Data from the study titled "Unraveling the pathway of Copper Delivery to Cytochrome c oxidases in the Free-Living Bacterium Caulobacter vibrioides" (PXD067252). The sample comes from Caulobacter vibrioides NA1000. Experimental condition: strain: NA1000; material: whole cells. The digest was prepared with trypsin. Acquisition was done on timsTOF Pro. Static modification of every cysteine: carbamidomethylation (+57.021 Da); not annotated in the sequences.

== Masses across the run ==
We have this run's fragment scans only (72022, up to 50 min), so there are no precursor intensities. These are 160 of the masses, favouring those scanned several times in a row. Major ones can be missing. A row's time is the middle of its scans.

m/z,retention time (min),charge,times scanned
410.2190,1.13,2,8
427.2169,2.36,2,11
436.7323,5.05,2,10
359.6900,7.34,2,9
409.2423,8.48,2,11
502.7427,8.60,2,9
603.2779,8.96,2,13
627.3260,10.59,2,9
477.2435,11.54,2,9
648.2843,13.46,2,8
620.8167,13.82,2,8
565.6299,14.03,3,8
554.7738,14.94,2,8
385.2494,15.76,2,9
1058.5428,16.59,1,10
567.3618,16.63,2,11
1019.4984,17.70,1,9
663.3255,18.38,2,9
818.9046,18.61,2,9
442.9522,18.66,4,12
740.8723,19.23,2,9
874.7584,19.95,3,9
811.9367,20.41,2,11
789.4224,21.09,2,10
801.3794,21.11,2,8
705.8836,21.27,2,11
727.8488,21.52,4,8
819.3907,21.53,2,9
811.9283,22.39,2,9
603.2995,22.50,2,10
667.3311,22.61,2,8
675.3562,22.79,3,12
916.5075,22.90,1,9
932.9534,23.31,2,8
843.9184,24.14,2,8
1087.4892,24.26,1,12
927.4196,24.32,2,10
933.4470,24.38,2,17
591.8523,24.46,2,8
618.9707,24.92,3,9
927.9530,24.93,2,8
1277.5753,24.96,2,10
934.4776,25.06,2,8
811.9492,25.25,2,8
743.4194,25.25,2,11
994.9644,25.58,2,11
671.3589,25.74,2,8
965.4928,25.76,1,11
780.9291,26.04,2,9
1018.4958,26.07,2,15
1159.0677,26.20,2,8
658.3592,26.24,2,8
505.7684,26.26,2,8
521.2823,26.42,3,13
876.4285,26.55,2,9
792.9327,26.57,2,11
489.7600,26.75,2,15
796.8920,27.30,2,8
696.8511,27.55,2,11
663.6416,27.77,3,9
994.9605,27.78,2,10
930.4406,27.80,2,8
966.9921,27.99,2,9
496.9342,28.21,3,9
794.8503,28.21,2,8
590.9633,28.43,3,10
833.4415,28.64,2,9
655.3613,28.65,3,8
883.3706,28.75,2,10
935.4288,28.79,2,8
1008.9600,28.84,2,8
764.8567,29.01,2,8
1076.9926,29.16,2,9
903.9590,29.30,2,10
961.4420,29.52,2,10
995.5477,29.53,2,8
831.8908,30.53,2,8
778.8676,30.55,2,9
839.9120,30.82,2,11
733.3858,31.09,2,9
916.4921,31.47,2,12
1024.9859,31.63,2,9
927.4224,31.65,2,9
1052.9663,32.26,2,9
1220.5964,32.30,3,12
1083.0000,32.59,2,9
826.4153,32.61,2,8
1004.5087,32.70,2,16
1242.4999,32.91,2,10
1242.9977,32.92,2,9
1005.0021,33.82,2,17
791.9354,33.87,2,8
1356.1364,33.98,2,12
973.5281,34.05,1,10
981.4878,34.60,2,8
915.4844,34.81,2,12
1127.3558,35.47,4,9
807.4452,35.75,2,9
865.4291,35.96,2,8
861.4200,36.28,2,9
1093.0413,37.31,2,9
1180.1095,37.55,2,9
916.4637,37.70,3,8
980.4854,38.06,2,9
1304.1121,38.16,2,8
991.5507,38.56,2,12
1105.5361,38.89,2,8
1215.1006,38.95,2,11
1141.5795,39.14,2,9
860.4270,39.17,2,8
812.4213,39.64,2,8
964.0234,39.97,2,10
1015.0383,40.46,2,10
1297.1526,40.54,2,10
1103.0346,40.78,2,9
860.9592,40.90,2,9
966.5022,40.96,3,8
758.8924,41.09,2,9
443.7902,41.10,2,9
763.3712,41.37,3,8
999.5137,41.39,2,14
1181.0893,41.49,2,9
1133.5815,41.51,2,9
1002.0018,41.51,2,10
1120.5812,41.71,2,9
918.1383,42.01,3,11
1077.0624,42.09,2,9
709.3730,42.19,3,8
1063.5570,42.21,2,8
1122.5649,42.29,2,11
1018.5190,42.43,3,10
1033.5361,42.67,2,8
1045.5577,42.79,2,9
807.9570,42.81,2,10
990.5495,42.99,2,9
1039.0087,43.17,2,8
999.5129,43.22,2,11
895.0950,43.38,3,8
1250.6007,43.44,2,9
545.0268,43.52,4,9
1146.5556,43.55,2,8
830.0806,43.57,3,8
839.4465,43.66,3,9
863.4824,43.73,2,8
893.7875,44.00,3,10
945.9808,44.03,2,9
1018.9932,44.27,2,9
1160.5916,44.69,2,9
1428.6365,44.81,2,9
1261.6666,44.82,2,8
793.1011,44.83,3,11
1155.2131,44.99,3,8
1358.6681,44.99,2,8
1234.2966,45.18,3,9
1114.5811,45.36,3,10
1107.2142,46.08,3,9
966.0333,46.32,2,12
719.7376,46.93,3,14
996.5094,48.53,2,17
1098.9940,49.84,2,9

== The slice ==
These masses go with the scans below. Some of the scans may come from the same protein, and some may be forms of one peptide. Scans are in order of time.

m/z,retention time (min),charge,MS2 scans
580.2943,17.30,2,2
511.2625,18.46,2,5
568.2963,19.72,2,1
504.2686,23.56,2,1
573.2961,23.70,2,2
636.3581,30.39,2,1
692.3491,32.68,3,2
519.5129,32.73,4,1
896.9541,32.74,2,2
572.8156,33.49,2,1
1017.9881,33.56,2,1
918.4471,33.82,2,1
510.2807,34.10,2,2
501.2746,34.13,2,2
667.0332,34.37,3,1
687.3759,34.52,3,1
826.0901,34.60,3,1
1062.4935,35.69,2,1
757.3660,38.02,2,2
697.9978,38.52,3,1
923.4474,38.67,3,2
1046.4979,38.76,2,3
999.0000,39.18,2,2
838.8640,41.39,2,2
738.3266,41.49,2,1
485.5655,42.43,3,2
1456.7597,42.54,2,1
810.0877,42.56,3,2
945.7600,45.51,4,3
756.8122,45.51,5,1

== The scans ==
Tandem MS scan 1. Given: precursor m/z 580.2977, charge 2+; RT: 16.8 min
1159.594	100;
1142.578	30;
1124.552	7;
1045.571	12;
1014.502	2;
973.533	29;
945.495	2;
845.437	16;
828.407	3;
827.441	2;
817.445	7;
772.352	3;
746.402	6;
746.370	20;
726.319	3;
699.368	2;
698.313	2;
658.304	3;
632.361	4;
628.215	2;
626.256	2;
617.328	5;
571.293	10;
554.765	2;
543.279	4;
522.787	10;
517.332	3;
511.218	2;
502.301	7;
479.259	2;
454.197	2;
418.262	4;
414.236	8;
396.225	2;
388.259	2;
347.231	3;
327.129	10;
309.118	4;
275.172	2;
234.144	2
Top candidate: DAKVEDNIAGK (firm, 99%)
Matched peaks: 275.172 -> y3 +AGK | 388.259 -> y4 +I | 502.301 -> y5 +N | 617.328 -> y6 +D | 746.370 -> y7 +E | 845.437 -> y8 +V | 973.533 -> y9 +K | 522.787 -> y10++ +A | 414.236 -> b4 | 543.279 -> b5 +E | 658.304 -> b6 +D | 772.352 -> b7 +N | 828.407 -> y8-NH3 | 396.225 -> b4-H2O | 571.293 -> precursor-H2O++ | 1159.594 -> precursor

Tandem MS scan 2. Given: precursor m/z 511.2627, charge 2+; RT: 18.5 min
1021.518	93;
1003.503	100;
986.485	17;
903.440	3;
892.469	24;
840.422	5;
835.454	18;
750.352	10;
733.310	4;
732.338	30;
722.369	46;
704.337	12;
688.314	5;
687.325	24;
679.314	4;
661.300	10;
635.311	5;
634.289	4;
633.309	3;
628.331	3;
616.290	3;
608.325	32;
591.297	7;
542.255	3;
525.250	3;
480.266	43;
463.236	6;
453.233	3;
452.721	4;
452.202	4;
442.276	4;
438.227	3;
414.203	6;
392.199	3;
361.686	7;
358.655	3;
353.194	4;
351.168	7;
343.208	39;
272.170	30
Top candidate: EGLNQHAPR (firm, 99%)
Matched peaks: 272.170 -> y2 +PR | 343.208 -> y3 +A | 480.266 -> y4 +H | 608.325 -> y5 +Q | 722.369 -> y6 +N | 361.686 -> y6++ | 835.454 -> y7 +L | 892.469 -> y8 +G | 414.203 -> b4 | 542.255 -> b5 +Q | 679.314 -> b6 +H | 750.352 -> b7 +A | 463.236 -> y4-NH3 | 591.297 -> y5-NH3 | 438.227 -> y8-NH3++ | 661.300 -> b6-H2O | 732.338 -> b7-H2O | 1021.518 -> precursor

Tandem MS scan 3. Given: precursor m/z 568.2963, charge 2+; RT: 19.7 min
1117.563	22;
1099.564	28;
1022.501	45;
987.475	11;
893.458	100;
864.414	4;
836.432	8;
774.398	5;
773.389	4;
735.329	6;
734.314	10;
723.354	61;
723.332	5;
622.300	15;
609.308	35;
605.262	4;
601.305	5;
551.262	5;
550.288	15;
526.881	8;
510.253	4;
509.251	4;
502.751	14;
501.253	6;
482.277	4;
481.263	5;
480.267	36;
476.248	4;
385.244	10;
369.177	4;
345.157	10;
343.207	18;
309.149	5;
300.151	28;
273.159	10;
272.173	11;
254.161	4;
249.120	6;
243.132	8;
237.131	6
Against scan 2, the neutral mass is about 114.07 Da heavier. Shared peaks include scan 2's y2, y3 and y4. Moved by the same mass: scan 2's b7 to 864.414 (b8 here), y6 to 836.432 (y7 here).
Top candidate: LEGLNQ(+0.98)HAPR (firm, 98%)
Matched peaks: 272.173 -> y2 +PR | 343.207 -> y3 +A | 480.267 -> y4 +H | 609.308 -> y5 +Q(+0.98) | 723.354 -> y6 +N | 836.432 -> y7 +L | 893.458 -> y8 +G | 1022.501 -> y9 +E | 243.132 -> b2 +LE | 300.151 -> b3 +G | 864.414 -> b8 | 254.161 -> y2-H2O | 502.751 -> y9-H2O++ | 510.253 -> b5-NH3

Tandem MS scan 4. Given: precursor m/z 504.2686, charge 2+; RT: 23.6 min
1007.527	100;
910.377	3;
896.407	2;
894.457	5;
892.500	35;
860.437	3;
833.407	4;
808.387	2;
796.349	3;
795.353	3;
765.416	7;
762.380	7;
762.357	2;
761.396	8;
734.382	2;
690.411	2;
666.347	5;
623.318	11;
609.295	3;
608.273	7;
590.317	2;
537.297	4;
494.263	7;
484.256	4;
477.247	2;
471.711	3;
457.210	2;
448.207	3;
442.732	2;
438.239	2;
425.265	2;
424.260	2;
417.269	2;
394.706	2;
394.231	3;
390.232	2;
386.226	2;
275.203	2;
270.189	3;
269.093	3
Top candidate: DIRETFAR (fair, 80%)
Matched peaks: 494.263 -> y4 | 623.318 -> y5 +E | 892.500 -> y7 +IR | 762.380 -> b6 | 833.407 -> b7 +A | 477.247 -> y4-NH3 | 761.396 -> y6-H2O | 438.239 -> y7-NH3++ | 734.382 -> a6 | 1007.527 -> precursor

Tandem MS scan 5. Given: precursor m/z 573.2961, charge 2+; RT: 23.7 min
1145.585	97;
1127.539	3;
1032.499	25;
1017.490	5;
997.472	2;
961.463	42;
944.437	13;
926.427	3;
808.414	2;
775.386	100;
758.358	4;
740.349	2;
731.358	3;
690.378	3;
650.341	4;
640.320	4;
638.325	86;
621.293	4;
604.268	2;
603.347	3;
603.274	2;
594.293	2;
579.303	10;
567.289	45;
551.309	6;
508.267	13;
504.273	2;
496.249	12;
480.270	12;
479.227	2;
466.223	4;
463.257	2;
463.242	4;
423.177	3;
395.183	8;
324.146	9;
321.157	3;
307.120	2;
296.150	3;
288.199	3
Top candidate: LAWHAAGTYR (firm, 99%)
Matched peaks: 496.249 -> y4 | 567.289 -> y5 +A | 638.325 -> y6 +A | 775.386 -> y7 +H | 961.463 -> y8 +W | 1032.499 -> y9 +A | 508.267 -> b4 | 579.303 -> b5 +A | 650.341 -> b6 +A | 808.414 -> b8 +GT | 321.157 -> y2-NH3 | 479.227 -> y4-NH3 | 621.293 -> y6-NH3 | 758.358 -> y7-NH3 | 944.437 -> y8-NH3 | 480.270 -> a4 | 551.309 -> a5 | 1145.585 -> precursor | 296.150 -> int WH-CO | 324.146 -> int WH | 395.183 -> int AWH | 466.223 -> int AWHA

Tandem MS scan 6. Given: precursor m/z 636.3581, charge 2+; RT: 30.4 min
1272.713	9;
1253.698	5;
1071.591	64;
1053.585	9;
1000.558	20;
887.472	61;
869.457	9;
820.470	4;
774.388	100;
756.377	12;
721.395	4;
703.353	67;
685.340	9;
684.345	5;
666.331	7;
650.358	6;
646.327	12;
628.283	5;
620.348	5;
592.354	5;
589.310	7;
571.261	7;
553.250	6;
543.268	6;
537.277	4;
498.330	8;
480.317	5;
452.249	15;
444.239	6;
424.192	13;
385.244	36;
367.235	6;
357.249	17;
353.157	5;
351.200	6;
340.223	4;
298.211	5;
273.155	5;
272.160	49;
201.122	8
Top candidate: TVALIAGGHTFGK (firm, 99%)
Matched peaks: 351.200 -> y3 +FGK | 452.249 -> y4 +T | 589.310 -> y5 +H | 646.327 -> y6 +G | 703.353 -> y7 +G | 774.388 -> y8 +A | 887.472 -> y9 +I | 444.239 -> y9++ | 1000.558 -> y10 +L | 1071.591 -> y11 +A | 201.122 -> b2 +TV | 272.160 -> b3 +A | 385.244 -> b4 +L | 498.330 -> b5 +I | 820.470 -> b9 | 685.340 -> y7-H2O | 756.377 -> y8-H2O | 869.457 -> y9-H2O | 1053.585 -> y11-H2O | 367.235 -> b4-H2O | 480.317 -> b5-H2O | 357.249 -> a4 | 298.211 -> int ALI | 353.157 -> int GGHT

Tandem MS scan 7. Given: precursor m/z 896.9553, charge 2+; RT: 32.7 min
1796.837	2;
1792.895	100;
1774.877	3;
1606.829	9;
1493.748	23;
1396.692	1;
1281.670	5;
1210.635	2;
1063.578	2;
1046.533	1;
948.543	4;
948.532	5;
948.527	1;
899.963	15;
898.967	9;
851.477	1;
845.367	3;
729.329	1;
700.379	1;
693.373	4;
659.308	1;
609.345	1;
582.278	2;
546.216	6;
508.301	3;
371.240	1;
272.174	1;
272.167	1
Top candidate: ADIPDAFDPNKTHVPR (firm, 99%)
Matched peaks: 272.174 -> y2 +PR | 371.240 -> y3 +V | 508.301 -> y4 +H | 609.345 -> y5 +T | 851.477 -> y7 +NK | 948.532 -> y8 +P | 1063.578 -> y9 +D | 1210.635 -> y10 +F | 1281.670 -> y11 +A | 1396.692 -> y12 +D | 1493.748 -> y13 +P | 1606.829 -> y14 +I | 845.367 -> b8 | 1046.533 -> y9-NH3 | 1792.895 -> precursor | 546.216 -> int PDAFD

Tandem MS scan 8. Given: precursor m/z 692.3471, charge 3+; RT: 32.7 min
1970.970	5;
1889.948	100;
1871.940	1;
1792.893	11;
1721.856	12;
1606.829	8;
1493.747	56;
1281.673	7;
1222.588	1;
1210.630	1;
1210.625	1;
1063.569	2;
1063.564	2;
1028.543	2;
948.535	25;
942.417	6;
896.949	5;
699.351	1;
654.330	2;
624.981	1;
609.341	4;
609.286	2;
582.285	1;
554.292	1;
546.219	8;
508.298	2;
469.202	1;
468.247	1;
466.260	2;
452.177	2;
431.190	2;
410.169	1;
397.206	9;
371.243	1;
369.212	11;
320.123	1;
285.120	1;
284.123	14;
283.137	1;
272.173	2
Against scan 7, the neutral mass is about 282.12 Da heavier. Shared peaks include that scan's y4, y5, y8, y9, y10, y11, y13 and y14.
Top candidate: NAPADIPDAFDPNKTHVPR (firm, 99%)
Matched peaks: 272.173 -> y2 +PR | 371.243 -> y3 +V | 508.298 -> y4 +H | 609.341 -> y5 +T | 948.535 -> y8 +PNK | 1063.564 -> y9 +D | 1210.630 -> y10 +F | 1281.673 -> y11 +A | 1493.747 -> y13 +PD | 1606.829 -> y14 +I | 1721.856 -> y15 +D | 1792.893 -> y16 +A | 896.949 -> y16++ | 1889.948 -> y17 +P | 654.330 -> y18+++ +A | 283.137 -> b3 +NAP | 469.202 -> b5 +AD | 582.285 -> b6 +I | 466.260 -> y8-NH3++ | 1871.940 -> y17-H2O | 452.177 -> b5-NH3 | 554.292 -> a6 | 284.123 -> int PAD | 397.206 -> int PADI | 431.190 -> int PDAF | 546.219 -> int PDAFD | 609.286 -> int PADIPD

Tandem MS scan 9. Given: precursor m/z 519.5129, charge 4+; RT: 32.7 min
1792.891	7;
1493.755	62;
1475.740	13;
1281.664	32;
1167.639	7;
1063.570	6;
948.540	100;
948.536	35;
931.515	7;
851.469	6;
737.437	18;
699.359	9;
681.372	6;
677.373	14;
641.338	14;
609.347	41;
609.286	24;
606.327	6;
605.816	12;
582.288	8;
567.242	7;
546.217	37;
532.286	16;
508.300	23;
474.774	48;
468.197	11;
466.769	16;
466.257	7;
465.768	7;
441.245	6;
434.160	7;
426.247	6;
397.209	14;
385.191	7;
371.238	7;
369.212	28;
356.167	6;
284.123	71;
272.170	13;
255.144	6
Same neutral mass as scan 8, in a different charge state and at about the same time. The peaks in common include scan 8's y3, y4, y5, y8, y9, y11, y13 and y16.
Top candidate: NAPADIPDAFDPNKTHVPR (firm, 99%)
Matched peaks: 272.170 -> y2 +PR | 371.238 -> y3 +V | 508.300 -> y4 +H | 609.347 -> y5 +T | 737.437 -> y6 +K | 851.469 -> y7 +N | 426.247 -> y7++ | 948.536 -> y8 +P | 474.774 -> y8++ | 1063.570 -> y9 +D | 532.286 -> y9++ | 605.816 -> y10++ +F | 1281.664 -> y11 +A | 641.338 -> y11++ | 1493.755 -> y13 +PD | 1792.891 -> y16 +ADI | 582.288 -> b6 | 931.515 -> y8-NH3 | 465.768 -> y8-H2O++ | 466.257 -> y8-NH3++ | 1475.740 -> y13-H2O | 255.144 -> a3 | 284.123 -> int PAD | 397.209 -> int PADI | 441.245 -> int PNKT | 546.217 -> int PDAFD | 609.286 -> int PADIPD | 677.373 -> int PNKTHV

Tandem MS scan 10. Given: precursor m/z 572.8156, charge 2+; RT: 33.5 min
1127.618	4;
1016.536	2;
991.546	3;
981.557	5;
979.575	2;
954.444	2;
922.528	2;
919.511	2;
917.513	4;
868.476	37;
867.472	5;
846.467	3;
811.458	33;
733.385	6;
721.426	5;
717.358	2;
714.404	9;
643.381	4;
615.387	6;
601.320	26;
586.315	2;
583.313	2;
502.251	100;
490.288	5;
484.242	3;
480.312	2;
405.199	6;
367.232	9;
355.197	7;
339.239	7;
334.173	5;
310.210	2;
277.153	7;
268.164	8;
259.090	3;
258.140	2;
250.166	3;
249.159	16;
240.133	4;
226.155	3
Top candidate: YLGPLVPKEE (firm, 99%)
Matched peaks: 405.199 -> y3 +KEE | 502.251 -> y4 +P | 601.320 -> y5 +V | 714.404 -> y6 +L | 811.458 -> y7 +P | 868.476 -> y8 +G | 981.557 -> y9 +L | 277.153 -> b2 +YL | 334.173 -> b3 +G | 643.381 -> b6 +PLV | 259.090 -> y2-H2O | 484.242 -> y4-H2O | 583.313 -> y5-H2O | 979.575 -> b9-H2O | 490.288 -> b9-H2O++ | 249.159 -> a2 | 615.387 -> a6 | 226.155 -> int PK | 268.164 -> int LGP | 310.210 -> int PLV | 355.197 -> int PKE | 367.232 -> int GPLV

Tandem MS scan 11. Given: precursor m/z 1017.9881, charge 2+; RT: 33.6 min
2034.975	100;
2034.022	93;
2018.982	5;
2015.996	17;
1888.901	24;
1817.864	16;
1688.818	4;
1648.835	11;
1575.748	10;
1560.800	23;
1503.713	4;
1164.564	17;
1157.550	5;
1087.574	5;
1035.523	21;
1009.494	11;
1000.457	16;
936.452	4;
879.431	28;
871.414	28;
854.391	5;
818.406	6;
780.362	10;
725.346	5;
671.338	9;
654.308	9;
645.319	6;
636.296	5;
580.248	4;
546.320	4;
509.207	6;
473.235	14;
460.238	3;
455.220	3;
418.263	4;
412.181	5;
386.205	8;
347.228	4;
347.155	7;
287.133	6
Top candidate: AHGAGDASLVGVEPEGGAIEAQ (firm, 99%)
Matched peaks: 347.155 -> y3 +EAQ | 460.238 -> y4 +I | 645.319 -> y7 +GGA | 871.414 -> y9 +PE | 1000.457 -> y10 +E | 509.207 -> b6 | 580.248 -> b7 +A | 780.362 -> b9 +SL | 879.431 -> b10 +V | 936.452 -> b11 +G | 1035.523 -> b12 +V | 1164.564 -> b13 +E | 1575.748 -> b18 | 1688.818 -> b19 +I | 1817.864 -> b20 +E | 1888.901 -> b21 +A | 854.391 -> y9-NH3 | 2034.975 -> precursor | 412.181 -> int PEGGA

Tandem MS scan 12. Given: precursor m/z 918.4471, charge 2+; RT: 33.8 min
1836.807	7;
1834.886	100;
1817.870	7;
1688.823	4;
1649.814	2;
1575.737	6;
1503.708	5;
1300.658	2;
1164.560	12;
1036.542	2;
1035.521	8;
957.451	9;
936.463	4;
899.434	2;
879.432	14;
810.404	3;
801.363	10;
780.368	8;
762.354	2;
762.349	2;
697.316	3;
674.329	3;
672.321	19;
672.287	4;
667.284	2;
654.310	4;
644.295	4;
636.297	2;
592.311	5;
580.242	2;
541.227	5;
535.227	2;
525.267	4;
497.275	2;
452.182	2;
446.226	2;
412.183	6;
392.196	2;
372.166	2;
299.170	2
Relative to scan 11, this peptide measures about 199.08 Da lighter. Shared peaks include scan 11's b7, b9, b10, b11, b12, b13, b18 and b19. Moved by the same mass: that scan's y7 to 446.226 (y5 here), y9 to 672.321 (y7 here), y10 to 801.363 (y8 here).
Top candidate: AHGAGDASLVGVEPEGGAIE (good, 90%)
Matched peaks: 446.226 -> y5 | 672.321 -> y7 +PE | 801.363 -> y8 +E | 957.451 -> y10 +GV | 580.242 -> b7 | 667.284 -> b8 +S | 780.368 -> b9 +L | 879.432 -> b10 +V | 936.463 -> b11 +G | 1035.521 -> b12 +V | 1164.560 -> b13 +E | 1575.737 -> b18 | 1688.823 -> b19 +I | 654.310 -> y7-H2O | 762.354 -> b9-H2O | 299.170 -> int GGAI | 412.183 -> int PEGGA | 525.267 -> int PEGGAI

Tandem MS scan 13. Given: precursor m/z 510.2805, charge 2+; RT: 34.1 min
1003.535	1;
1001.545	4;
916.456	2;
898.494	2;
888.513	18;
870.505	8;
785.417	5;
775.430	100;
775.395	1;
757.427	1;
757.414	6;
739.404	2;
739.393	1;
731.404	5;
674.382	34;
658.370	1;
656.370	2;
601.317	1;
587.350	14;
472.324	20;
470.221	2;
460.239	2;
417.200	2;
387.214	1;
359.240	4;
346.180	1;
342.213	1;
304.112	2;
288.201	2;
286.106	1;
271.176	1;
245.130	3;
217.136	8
Top candidate: MLTSDLALR (firm, 99%)
Matched peaks: 288.201 -> y2 +LR | 359.240 -> y3 +A | 472.324 -> y4 +L | 587.350 -> y5 +D | 674.382 -> y6 +S | 775.430 -> y7 +T | 888.513 -> y8 +L | 245.130 -> b2 +ML | 346.180 -> b3 +T | 271.176 -> y2-NH3 | 342.213 -> y3-NH3 | 656.370 -> y6-H2O | 757.414 -> y7-H2O | 870.505 -> y8-H2O | 217.136 -> a2 | 304.112 -> int TSD | 417.200 -> int LTSD

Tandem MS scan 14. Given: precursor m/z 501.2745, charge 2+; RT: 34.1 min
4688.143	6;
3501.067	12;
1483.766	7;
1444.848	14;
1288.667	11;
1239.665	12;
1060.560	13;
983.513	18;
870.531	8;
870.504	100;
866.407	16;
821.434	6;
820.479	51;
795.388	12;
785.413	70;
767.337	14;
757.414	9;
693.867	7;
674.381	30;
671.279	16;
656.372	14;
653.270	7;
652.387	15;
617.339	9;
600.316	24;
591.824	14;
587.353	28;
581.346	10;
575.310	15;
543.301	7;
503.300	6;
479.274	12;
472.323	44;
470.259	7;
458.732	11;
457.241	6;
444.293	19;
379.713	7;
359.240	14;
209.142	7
Compared with scan 13, this peptide measures about 18.01 Da lighter. The peaks in common include that scan's y3, y4, y5 and y6. Moved by the same mass: scan 13's y7 to 757.414, y8 to 870.504.
Top candidate: MLT(-18.01)SDLALR (fair, 75%) / MLTS(-18.01)DLALR (speculative, 15%)
These differ only in where the modification sits.
Matched peaks (best match): 359.240 -> y3 +ALR | 472.323 -> y4 +L | 587.353 -> y5 +D | 674.381 -> y6 +S | 757.414 -> y7 +T(-18.01) | 870.504 -> y8 +L | 656.372 -> y6-H2O

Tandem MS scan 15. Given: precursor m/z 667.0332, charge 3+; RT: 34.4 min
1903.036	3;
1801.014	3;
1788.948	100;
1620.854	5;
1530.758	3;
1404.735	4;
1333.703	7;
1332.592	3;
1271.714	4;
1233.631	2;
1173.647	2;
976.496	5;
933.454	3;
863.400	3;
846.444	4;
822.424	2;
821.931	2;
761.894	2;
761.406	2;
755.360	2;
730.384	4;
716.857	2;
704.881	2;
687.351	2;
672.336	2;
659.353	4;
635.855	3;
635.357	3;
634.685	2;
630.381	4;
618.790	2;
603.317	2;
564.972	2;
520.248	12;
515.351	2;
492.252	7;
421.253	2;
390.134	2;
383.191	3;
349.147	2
Top candidate: PIPAVDHPLADDKDIAALK (good, 90%)
Matched peaks: 515.351 -> y5 | 630.381 -> y6 +D | 635.357 -> y12++ | 761.406 -> y14++ +DH | 1620.854 -> y15 +V | 846.444 -> y16++ +A | 1788.948 -> y17 +P | 634.685 -> y18+++ +I | 730.384 -> b7 | 383.191 -> int PAVD | 520.248 -> int PAVDH | 635.855 -> y12++ iso1

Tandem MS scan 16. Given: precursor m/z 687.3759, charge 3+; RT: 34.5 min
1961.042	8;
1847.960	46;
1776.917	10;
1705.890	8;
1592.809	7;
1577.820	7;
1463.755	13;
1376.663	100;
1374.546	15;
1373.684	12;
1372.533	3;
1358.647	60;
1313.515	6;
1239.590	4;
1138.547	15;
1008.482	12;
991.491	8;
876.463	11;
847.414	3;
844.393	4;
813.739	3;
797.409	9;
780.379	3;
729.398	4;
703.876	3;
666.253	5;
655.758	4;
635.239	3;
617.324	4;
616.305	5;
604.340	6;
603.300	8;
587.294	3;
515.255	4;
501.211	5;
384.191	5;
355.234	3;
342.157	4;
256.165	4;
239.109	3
Top candidate: VLAALEGVQKDFNASAGGGKK (good, 90%)
Matched peaks: 604.340 -> y7 | 703.876 -> y14++ | 1463.755 -> y15 +G | 1592.809 -> y16 +E | 1705.890 -> y17 +L | 1776.917 -> y18 +A | 1847.960 -> y19 +A | 1961.042 -> y20 +L | 355.234 -> b4 | 256.165 -> int LAA

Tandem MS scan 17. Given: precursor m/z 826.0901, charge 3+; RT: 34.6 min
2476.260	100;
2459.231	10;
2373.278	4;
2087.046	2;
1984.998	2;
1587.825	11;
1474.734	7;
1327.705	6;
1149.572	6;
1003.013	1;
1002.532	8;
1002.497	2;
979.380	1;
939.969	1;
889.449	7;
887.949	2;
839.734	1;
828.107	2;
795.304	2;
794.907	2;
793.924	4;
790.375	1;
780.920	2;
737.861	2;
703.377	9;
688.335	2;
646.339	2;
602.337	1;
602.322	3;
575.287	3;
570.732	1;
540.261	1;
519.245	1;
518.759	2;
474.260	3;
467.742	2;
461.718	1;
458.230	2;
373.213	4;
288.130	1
Top candidate: HGTGKGPDAITGGPEVIWTQTPTR (good, 90%)
Matched peaks: 373.213 -> y3 +PTR | 474.260 -> y4 +T | 602.322 -> y5 +Q | 703.377 -> y6 +T | 889.449 -> y7 +W | 1002.532 -> y8 +I | 1327.705 -> y11 +PEV | 467.742 -> b10++ | 1149.572 -> b13 +TGG | 575.287 -> b13++ | 688.335 -> b15++ +PE | 1474.734 -> b16 +V | 737.861 -> b16++ | 1587.825 -> b17 +I | 1984.998 -> b20-H2O | 2087.046 -> b21-NH3 | 2476.260 -> precursor

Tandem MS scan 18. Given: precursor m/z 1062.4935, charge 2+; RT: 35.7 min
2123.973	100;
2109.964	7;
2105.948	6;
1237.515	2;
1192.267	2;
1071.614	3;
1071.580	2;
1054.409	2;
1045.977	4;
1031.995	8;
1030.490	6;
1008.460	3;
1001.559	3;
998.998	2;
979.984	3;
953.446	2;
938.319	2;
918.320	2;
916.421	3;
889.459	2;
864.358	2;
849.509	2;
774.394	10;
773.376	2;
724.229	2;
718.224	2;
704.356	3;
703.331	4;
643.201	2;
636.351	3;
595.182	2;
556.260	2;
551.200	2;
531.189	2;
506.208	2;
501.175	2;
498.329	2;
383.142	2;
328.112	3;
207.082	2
Relative to scan 6, the neutral mass is about 852.27 Da heavier. Recurring here: scan 6's y8 and y11. Moved by the same mass: scan 6's b4 to 1237.515 (b11 here).
Top candidate: M(+15.99)AM(+15.99)NDEETVALIAGGHTFGK (good, 90%)
Matched peaks: 774.394 -> y8 | 1071.580 -> y11 +ALI | 636.351 -> y13++ +TV | 953.446 -> y18++ | 595.182 -> b5 | 724.229 -> b6 +E | 1237.515 -> b11 | 979.984 -> y19-H2O++ | 1030.490 -> precursor-CH4SO++ | 2123.973 -> precursor

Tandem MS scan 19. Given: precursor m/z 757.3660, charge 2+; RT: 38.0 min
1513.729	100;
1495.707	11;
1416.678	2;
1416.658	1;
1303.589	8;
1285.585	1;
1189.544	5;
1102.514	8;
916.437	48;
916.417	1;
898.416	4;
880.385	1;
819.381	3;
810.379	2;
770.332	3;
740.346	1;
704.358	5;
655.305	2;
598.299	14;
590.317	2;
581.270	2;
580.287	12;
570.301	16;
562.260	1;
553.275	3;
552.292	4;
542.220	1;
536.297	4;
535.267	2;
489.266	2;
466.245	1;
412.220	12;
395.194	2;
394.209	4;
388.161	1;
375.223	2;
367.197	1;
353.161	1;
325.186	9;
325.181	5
Top candidate: PLNSWPDNTNLDK (firm, 99%)
Matched peaks: 375.223 -> y3 +LDK | 489.266 -> y4 +N | 590.317 -> y5 +T | 704.358 -> y6 +N | 819.381 -> y7 +D | 916.437 -> y8 +P | 1102.514 -> y9 +W | 1189.544 -> y10 +S | 1303.589 -> y11 +N | 1416.678 -> y12 +L | 325.186 -> b3 +PLN | 412.220 -> b4 +S | 598.299 -> b5 +W | 810.379 -> b7 +PD | 898.416 -> y8-H2O | 1285.585 -> y11-H2O | 394.209 -> b4-H2O | 395.194 -> b4-NH3 | 580.287 -> b5-H2O | 581.270 -> b5-NH3 | 570.301 -> a5 | 1513.729 -> precursor | 388.161 -> int NSW | 542.220 -> int PDNTN | 655.305 -> int PDNTNL

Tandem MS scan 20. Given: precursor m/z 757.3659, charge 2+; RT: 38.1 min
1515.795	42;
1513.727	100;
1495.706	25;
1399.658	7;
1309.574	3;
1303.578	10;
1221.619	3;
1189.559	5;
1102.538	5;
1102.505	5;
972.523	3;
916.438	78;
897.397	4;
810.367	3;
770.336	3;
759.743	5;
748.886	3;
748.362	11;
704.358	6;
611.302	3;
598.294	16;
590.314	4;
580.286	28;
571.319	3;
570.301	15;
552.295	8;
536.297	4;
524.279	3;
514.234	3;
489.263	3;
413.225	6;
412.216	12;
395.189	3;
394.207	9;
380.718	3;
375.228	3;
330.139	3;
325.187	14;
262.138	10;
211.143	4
Same precursor as scan 19 and at about the same time. Recurring here: scan 19's y3, y4, y5, y6, y8, y9, y10 and y11.
Top candidate: PLNSWPDNTNLDK (firm, 99%)
Matched peaks: 262.138 -> y2 +DK | 375.228 -> y3 +L | 489.263 -> y4 +N | 590.314 -> y5 +T | 704.358 -> y6 +N | 916.438 -> y8 +PD | 1102.505 -> y9 +W | 1189.559 -> y10 +S | 1303.578 -> y11 +N | 211.143 -> b2 +PL | 325.187 -> b3 +N | 412.216 -> b4 +S | 598.294 -> b5 +W | 810.367 -> b7 +PD | 1399.658 -> y12-NH3 | 394.207 -> b4-H2O | 395.189 -> b4-NH3 | 580.286 -> b5-H2O | 570.301 -> a5 | 748.362 -> precursor-H2O++ | 1513.727 -> precursor | 330.139 -> int NTN

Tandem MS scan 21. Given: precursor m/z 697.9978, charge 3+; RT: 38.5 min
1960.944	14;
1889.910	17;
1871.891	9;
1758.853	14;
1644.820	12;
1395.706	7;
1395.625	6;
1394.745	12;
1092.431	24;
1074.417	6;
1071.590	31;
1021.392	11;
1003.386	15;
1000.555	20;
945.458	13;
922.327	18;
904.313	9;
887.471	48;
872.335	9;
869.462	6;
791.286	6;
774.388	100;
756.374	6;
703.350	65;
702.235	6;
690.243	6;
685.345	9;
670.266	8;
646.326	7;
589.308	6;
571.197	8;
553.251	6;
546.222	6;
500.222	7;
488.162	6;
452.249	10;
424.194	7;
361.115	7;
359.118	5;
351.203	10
Against scan 6, the neutral mass is about 820.27 Da heavier. Recurring here: that scan's y4, y5, y6, y7, y8, y9, y10 and y11. Moved by the same mass: scan 6's b2 to 1021.392 (b9 here), b3 to 1092.431 (b10 here).
Top candidate: MAMNDEETVALIAGGHTFGK (firm, 99%)
Matched peaks: 351.203 -> y3 +FGK | 452.249 -> y4 +T | 589.308 -> y5 +H | 646.326 -> y6 +G | 703.350 -> y7 +G | 774.388 -> y8 +A | 887.471 -> y9 +I | 1000.555 -> y10 +L | 1071.590 -> y11 +A | 1644.820 -> y16 | 1758.853 -> y17 +N | 1889.910 -> y18 +M | 945.458 -> y18++ | 1960.944 -> y19 +A | 922.327 -> b8 | 1021.392 -> b9 +V | 1092.431 -> b10 +A | 685.345 -> y7-H2O | 756.374 -> y8-H2O | 869.462 -> y9-H2O | 1871.891 -> y18-H2O | 904.313 -> b8-H2O | 1003.386 -> b9-H2O | 1074.417 -> b10-H2O | 359.118 -> int NDE | 361.115 -> int MND | 488.162 -> int NDEE

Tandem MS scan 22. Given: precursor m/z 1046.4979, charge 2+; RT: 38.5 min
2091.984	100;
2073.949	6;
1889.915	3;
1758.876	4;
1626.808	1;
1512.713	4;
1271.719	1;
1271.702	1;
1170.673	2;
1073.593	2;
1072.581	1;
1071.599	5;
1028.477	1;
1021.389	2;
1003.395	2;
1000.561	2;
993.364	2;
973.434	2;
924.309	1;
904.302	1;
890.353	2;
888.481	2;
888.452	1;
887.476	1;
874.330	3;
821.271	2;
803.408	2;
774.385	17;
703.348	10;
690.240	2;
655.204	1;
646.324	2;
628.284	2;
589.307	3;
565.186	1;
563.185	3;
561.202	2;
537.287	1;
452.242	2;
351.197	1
The same neutral mass as scan 21, in a different charge state and at about the same time. The peaks in common include scan 21's y6, y7, y8, y9, y10, y11, y17 and y18.
Top candidate: MAMNDEETVALIAGGHTFGK (firm, 99%)
Matched peaks: 351.197 -> y3 +FGK | 452.242 -> y4 +T | 589.307 -> y5 +H | 646.324 -> y6 +G | 703.348 -> y7 +G | 774.385 -> y8 +A | 887.476 -> y9 +I | 1000.561 -> y10 +L | 1071.599 -> y11 +A | 1170.673 -> y12 +V | 1271.719 -> y13 +T | 1758.876 -> y17 | 1889.915 -> y18 +M | 563.185 -> b5 | 821.271 -> b7 +EE | 1021.389 -> b9 +TV | 973.434 -> b19++ | 1626.808 -> y16-H2O | 904.302 -> b8-H2O | 1003.395 -> b9-H2O | 2091.984 -> precursor

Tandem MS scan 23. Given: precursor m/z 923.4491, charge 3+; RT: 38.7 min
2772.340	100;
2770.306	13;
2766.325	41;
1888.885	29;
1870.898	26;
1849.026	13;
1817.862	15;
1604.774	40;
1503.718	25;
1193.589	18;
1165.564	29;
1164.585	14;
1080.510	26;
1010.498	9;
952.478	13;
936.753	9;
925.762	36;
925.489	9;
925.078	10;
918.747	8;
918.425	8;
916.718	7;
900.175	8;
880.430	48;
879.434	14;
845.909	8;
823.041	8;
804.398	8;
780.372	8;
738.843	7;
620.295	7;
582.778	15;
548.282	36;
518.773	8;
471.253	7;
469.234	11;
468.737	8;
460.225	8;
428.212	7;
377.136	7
Relative to scan 11, this peptide measures about 733.36 Da heavier. Shared peaks include that scan's b9, b10, b13, b20 and b21. Shifted by that mass: scan 11's y3 to 1080.510 (y10 here), y4 to 1193.589 (y11 here), y9 to 1604.774 (y16 here).
Top candidate: AHGAGDASLVGVEPEGGAIEAQGFGWASK (good, 90%)
Matched peaks: 548.282 -> y5 | 880.430 -> y8 +QGF | 1080.510 -> y10 +EA | 1193.589 -> y11 +I | 1604.774 -> y16 | 780.372 -> b9 | 879.434 -> b10 +V | 468.737 -> b11++ +G | 1164.585 -> b13 +VE | 582.778 -> b13++ | 1817.862 -> b20 | 1888.885 -> b21 +A | 918.425 -> b11-H2O | 1870.898 -> b21-H2O

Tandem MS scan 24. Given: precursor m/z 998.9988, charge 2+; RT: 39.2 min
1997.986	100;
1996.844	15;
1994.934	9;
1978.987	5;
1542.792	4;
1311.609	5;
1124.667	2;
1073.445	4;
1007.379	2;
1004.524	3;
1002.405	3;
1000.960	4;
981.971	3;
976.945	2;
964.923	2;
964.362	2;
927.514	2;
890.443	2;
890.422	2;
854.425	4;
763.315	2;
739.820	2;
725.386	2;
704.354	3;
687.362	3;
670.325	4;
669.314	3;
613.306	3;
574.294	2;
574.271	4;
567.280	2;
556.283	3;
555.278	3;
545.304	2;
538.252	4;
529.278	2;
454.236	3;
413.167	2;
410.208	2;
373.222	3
Top candidate: GPDAITGGPEVIWTQ(+0.98)TPTR (fair, 70%)
Matched peaks: 373.222 -> y3 +PTR | 704.354 -> y6 +TQ(+0.98)T | 890.443 -> y7 +W | 454.236 -> b5 | 555.278 -> b6 +T | 669.314 -> b8 +GG

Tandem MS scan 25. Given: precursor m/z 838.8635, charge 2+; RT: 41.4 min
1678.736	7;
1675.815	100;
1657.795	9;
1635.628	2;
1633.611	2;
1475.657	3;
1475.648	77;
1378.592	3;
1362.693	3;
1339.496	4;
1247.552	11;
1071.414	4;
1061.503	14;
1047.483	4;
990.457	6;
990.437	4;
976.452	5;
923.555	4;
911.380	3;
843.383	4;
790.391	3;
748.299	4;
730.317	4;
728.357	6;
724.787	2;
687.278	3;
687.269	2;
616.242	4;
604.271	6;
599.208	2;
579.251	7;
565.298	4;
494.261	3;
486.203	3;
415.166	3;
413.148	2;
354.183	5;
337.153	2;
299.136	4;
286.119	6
Top candidate: SNPMGEAFDYAEAFK (firm, 99%)
Matched peaks: 494.261 -> y4 | 565.298 -> y5 +A | 728.357 -> y6 +Y | 843.383 -> y7 +D | 990.457 -> y8 +F | 1061.503 -> y9 +A | 1247.552 -> y11 +GE | 1378.592 -> y12 +M | 1475.648 -> y13 +P | 299.136 -> b3 +SNP | 616.242 -> b6 +MGE | 687.278 -> b7 +A | 413.148 -> b4-NH3 | 599.208 -> b6-NH3 | 415.166 -> int PMGE | 486.203 -> int PMGEA

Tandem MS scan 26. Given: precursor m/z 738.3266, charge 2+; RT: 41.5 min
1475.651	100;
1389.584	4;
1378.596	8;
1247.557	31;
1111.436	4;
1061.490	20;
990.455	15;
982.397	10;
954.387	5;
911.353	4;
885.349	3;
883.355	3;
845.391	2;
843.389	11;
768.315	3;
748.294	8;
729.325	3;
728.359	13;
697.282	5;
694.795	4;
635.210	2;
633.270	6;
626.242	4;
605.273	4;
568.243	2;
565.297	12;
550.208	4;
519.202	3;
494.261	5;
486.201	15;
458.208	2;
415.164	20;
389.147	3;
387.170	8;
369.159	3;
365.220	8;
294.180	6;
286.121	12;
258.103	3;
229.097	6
Relative to scan 25, this peptide measures about 201.07 Da lighter. Recurring here: that scan's y4, y5, y6, y7, y8, y9, y11 and y12. Shifted by that mass: scan 25's b6 to 415.164 (b4 here), b7 to 486.201 (b5 here).
Top candidate: PMGEAFDYAEAFK (firm, 99%)
Matched peaks: 294.180 -> y2 +FK | 365.220 -> y3 +A | 494.261 -> y4 +E | 565.297 -> y5 +A | 728.359 -> y6 +Y | 843.389 -> y7 +D | 990.455 -> y8 +F | 1061.490 -> y9 +A | 1247.557 -> y11 +GE | 1378.596 -> y12 +M | 229.097 -> b2 +PM | 286.121 -> b3 +G | 415.164 -> b4 +E | 486.201 -> b5 +A | 633.270 -> b6 +F | 748.294 -> b7 +D | 911.353 -> b8 +Y | 982.397 -> b9 +A | 1111.436 -> b10 +E | 387.170 -> a4 | 458.208 -> a5 | 605.273 -> a6 | 729.325 -> precursor-H2O++ | 1475.651 -> precursor | 389.147 -> int MGEA

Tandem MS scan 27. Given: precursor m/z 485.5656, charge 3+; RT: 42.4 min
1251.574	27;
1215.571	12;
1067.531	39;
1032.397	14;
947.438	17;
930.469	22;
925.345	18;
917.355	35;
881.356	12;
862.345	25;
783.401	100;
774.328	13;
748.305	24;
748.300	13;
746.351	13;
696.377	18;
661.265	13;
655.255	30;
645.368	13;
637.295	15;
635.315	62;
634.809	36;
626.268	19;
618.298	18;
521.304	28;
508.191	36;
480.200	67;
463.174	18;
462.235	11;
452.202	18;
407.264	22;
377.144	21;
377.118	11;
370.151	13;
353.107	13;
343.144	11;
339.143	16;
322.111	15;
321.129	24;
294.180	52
Top candidate: WSNHFFDNLFK (firm, 99%)
Matched peaks: 294.180 -> y2 +FK | 407.264 -> y3 +L | 521.304 -> y4 +N | 783.401 -> y6 +FD | 930.469 -> y7 +F | 1067.531 -> y8 +H | 634.809 -> y10++ +SN | 1251.574 -> y10-NH3 | 370.151 -> b3-H2O | 508.191 -> b4-NH3 | 655.255 -> b5-NH3 | 917.355 -> b7-NH3 | 377.144 -> int FDN

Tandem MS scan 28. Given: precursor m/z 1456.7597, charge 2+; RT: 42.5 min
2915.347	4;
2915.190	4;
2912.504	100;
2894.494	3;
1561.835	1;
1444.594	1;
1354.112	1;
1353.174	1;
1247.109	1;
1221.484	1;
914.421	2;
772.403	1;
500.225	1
Top candidate: EELIWQDPIPAVDHPLADDKDIAALK (tentative, 60%)
Matched peaks: 914.421 -> b7 | 1247.109 -> b22-H2O++ | 2912.504 -> precursor

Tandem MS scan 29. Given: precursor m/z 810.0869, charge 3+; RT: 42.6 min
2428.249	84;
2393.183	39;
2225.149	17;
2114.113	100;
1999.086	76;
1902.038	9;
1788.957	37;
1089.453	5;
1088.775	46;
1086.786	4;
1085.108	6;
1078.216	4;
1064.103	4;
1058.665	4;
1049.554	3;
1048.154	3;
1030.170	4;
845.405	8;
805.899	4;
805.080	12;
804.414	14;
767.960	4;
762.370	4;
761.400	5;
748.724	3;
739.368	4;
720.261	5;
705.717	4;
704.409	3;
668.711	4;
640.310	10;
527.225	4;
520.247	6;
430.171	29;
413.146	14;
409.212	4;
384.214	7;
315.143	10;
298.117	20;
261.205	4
Top candidate: WQDPIPAVDHPLADDKDIAALK (tentative, 60%)
Matched peaks: 761.400 -> y14++ | 1788.957 -> y17 +PAV | 1902.038 -> y18 +I | 1999.086 -> y19 +P | 2114.113 -> y20 +D | 315.143 -> b2 +WQ | 430.171 -> b3 +D | 527.225 -> b4 +P | 640.310 -> b5 +I | 2225.149 -> y21-NH3 | 298.117 -> b2-NH3 | 413.146 -> b3-NH3 | 804.414 -> precursor-NH3+++ | 2428.249 -> precursor

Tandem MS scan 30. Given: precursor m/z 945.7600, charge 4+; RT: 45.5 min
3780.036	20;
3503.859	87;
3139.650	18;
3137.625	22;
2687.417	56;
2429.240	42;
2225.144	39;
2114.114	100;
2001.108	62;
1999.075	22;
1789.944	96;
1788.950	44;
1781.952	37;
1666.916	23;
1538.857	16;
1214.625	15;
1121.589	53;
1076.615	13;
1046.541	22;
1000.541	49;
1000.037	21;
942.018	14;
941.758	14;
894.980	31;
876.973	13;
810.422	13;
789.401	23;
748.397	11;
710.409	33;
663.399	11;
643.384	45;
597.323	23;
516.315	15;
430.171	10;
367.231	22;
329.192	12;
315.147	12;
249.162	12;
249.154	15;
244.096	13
Against scan 10, the neutral mass is about 2635.39 Da heavier. The peaks in common include scan 10's b6. Shifted by that mass: that scan's y4 to 3137.625 (y28 here), y8 to 3503.859 (y32 here).
Top candidate: YLGPLVPKEELIWQDPIPAVDHPLADDKDIAALK (tentative, 60%)
Matched peaks: 1788.950 -> y17 | 894.980 -> y17++ | 1999.075 -> y19 +PI | 1000.037 -> y19++ | 2114.114 -> y20 +D | 1121.589 -> y21++ +Q | 1214.625 -> y22++ +W | 3137.625 -> y28 | 1046.541 -> y28+++ | 3503.859 -> y32 | 643.384 -> b6 | 1538.857 -> b13 | 1666.916 -> b14 +Q | 1781.952 -> b15 +D | 2225.144 -> y21-NH3 | 249.162 -> a2 | 3780.036 -> precursor | 315.147 -> int WQ | 367.231 -> int GPLV | 430.171 -> int WQD | 597.323 -> int PKEEL | 710.409 -> int PKEELI

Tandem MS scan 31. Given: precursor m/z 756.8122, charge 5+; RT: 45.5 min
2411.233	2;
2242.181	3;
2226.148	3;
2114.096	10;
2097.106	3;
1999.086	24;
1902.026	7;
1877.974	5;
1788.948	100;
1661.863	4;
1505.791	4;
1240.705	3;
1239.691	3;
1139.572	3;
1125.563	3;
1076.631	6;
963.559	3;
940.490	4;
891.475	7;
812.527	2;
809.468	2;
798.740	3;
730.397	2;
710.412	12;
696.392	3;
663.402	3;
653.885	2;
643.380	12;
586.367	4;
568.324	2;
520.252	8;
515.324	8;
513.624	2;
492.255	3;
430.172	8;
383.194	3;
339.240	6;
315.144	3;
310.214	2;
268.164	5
Top candidate: YLGPLVPKEELIWQDPIPAVDHPLADDKDIAALK (tentative, 60%)
Matched peaks: 1788.948 -> y17 | 1902.026 -> y18 +I | 1999.086 -> y19 +P | 2114.096 -> y20 +D | 2242.181 -> y21 +Q | 643.380 -> b6 | 1239.691 -> b11 | 891.475 -> b15++ | 2097.106 -> y20-NH3 | 2411.233 -> y22-NH3 | 268.164 -> int LGP | 310.214 -> int PLV | 315.144 -> int WQ | 383.194 -> int PAVD | 430.172 -> int WQD | 520.252 -> int PAVDH | 710.412 -> int PKEELI

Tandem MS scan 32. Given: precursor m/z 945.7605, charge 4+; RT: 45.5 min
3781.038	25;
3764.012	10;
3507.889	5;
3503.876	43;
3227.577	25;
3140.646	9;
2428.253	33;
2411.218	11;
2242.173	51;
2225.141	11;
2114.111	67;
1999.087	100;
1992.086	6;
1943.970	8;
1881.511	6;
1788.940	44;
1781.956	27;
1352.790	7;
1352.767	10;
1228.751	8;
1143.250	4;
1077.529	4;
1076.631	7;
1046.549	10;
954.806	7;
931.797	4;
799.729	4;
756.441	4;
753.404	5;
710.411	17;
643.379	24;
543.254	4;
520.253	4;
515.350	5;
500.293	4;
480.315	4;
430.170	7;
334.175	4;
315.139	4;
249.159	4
Compared with scan 10, the neutral mass is about 2635.40 Da heavier. Shared peaks include scan 10's b3 and b6. Shifted by that mass: that scan's y8 to 3503.876 (y32 here).
Top candidate: YLGPLVPKEELIWQDPIPAVDHPLADDKDIAALK (good, 90%)
Matched peaks: 515.350 -> y5 | 1788.940 -> y17 | 1999.087 -> y19 +PI | 2114.111 -> y20 +D | 2242.173 -> y21 +Q | 2428.253 -> y22 +W | 1046.549 -> y28+++ | 3503.876 -> y32 | 334.175 -> b3 +YLG | 643.379 -> b6 +PLV | 1352.790 -> b12 | 1781.956 -> b15 +WQD | 1992.086 -> b17 +PI | 2225.141 -> y21-NH3 | 2411.218 -> y22-NH3 | 249.159 -> a2 | 430.170 -> int WQD | 520.253 -> int PAVDH | 543.254 -> int IWQD | 710.411 -> int PKEELI

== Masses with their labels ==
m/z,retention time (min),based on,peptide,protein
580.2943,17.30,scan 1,DAKVEDNIAGK,katG
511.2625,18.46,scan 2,EGLNQHAPR,katG
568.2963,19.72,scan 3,LEGLNQ(+0.98)HAPR,katG
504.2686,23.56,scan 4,DIRETFAR (uncertain),"katG, if the peptide is right"
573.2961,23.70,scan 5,LAWHAAGTYR,katG
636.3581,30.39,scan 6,TVALIAGGHTFGK,katG
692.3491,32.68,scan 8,NAPADIPDAFDPNKTHVPR,katG
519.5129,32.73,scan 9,NAPADIPDAFDPNKTHVPR,katG
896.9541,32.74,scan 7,ADIPDAFDPNKTHVPR,katG
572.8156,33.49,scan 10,YLGPLVPKEE,katG
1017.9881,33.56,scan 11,AHGAGDASLVGVEPEGGAIEAQ,katG
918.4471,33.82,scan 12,AHGAGDASLVGVEPEGGAIE,katG
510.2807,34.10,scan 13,MLTSDLALR,katG
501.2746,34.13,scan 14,MLT(-18.01)SDLALR (site uncertain),katG
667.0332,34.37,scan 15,PIPAVDHPLADDKDIAALK,katG
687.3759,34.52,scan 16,VLAALEGVQKDFNASAGGGKK,katG
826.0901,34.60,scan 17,HGTGKGPDAITGGPEVIWTQTPTR,katG
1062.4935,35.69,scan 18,M(+15.99)AM(+15.99)NDEETVALIAGGHTFGK,katG
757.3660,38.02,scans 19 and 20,PLNSWPDNTNLDK,katG
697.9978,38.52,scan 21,MAMNDEETVALIAGGHTFGK,katG
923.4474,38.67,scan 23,AHGAGDASLVGVEPEGGAIEAQGFGWASK,katG
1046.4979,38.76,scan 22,MAMNDEETVALIAGGHTFGK,katG
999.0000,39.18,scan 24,GPDAITGGPEVIWTQ(+0.98)TPTR (uncertain),"katG, if the peptide is right"
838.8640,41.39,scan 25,SNPMGEAFDYAEAFK,katG
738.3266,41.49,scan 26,PMGEAFDYAEAFK,katG
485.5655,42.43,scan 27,WSNHFFDNLFK,katG
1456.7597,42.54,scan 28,EELIWQDPIPAVDHPLADDKDIAALK (uncertain),"katG, if the peptide is right"
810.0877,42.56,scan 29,WQDPIPAVDHPLADDKDIAALK (uncertain),"katG, if the peptide is right"
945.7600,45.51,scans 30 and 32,YLGPLVPKEELIWQDPIPAVDHPLADDKDIAALK,katG
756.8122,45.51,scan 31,YLGPLVPKEELIWQDPIPAVDHPLADDKDIAALK (uncertain),"katG, if the peptide is right"

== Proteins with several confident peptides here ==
- Scans 1, 2, 3, 5, 6, 7, 8, 9, 10, 11, 12, 13, 14, 15, 16, 17, 18, 19, 20, 21, 22, 23, 25, 26, 27 and 32: 21 peptides of Catalase-peroxidase (katG, O31066). These scans cover residues 2-12, 33-57, 93-102, 119-131, 243-326, 345-372, 413-446 and 503-523 of its 727 residues. Scans 4, 24, 28, 29, 30 and 31 may belong here too.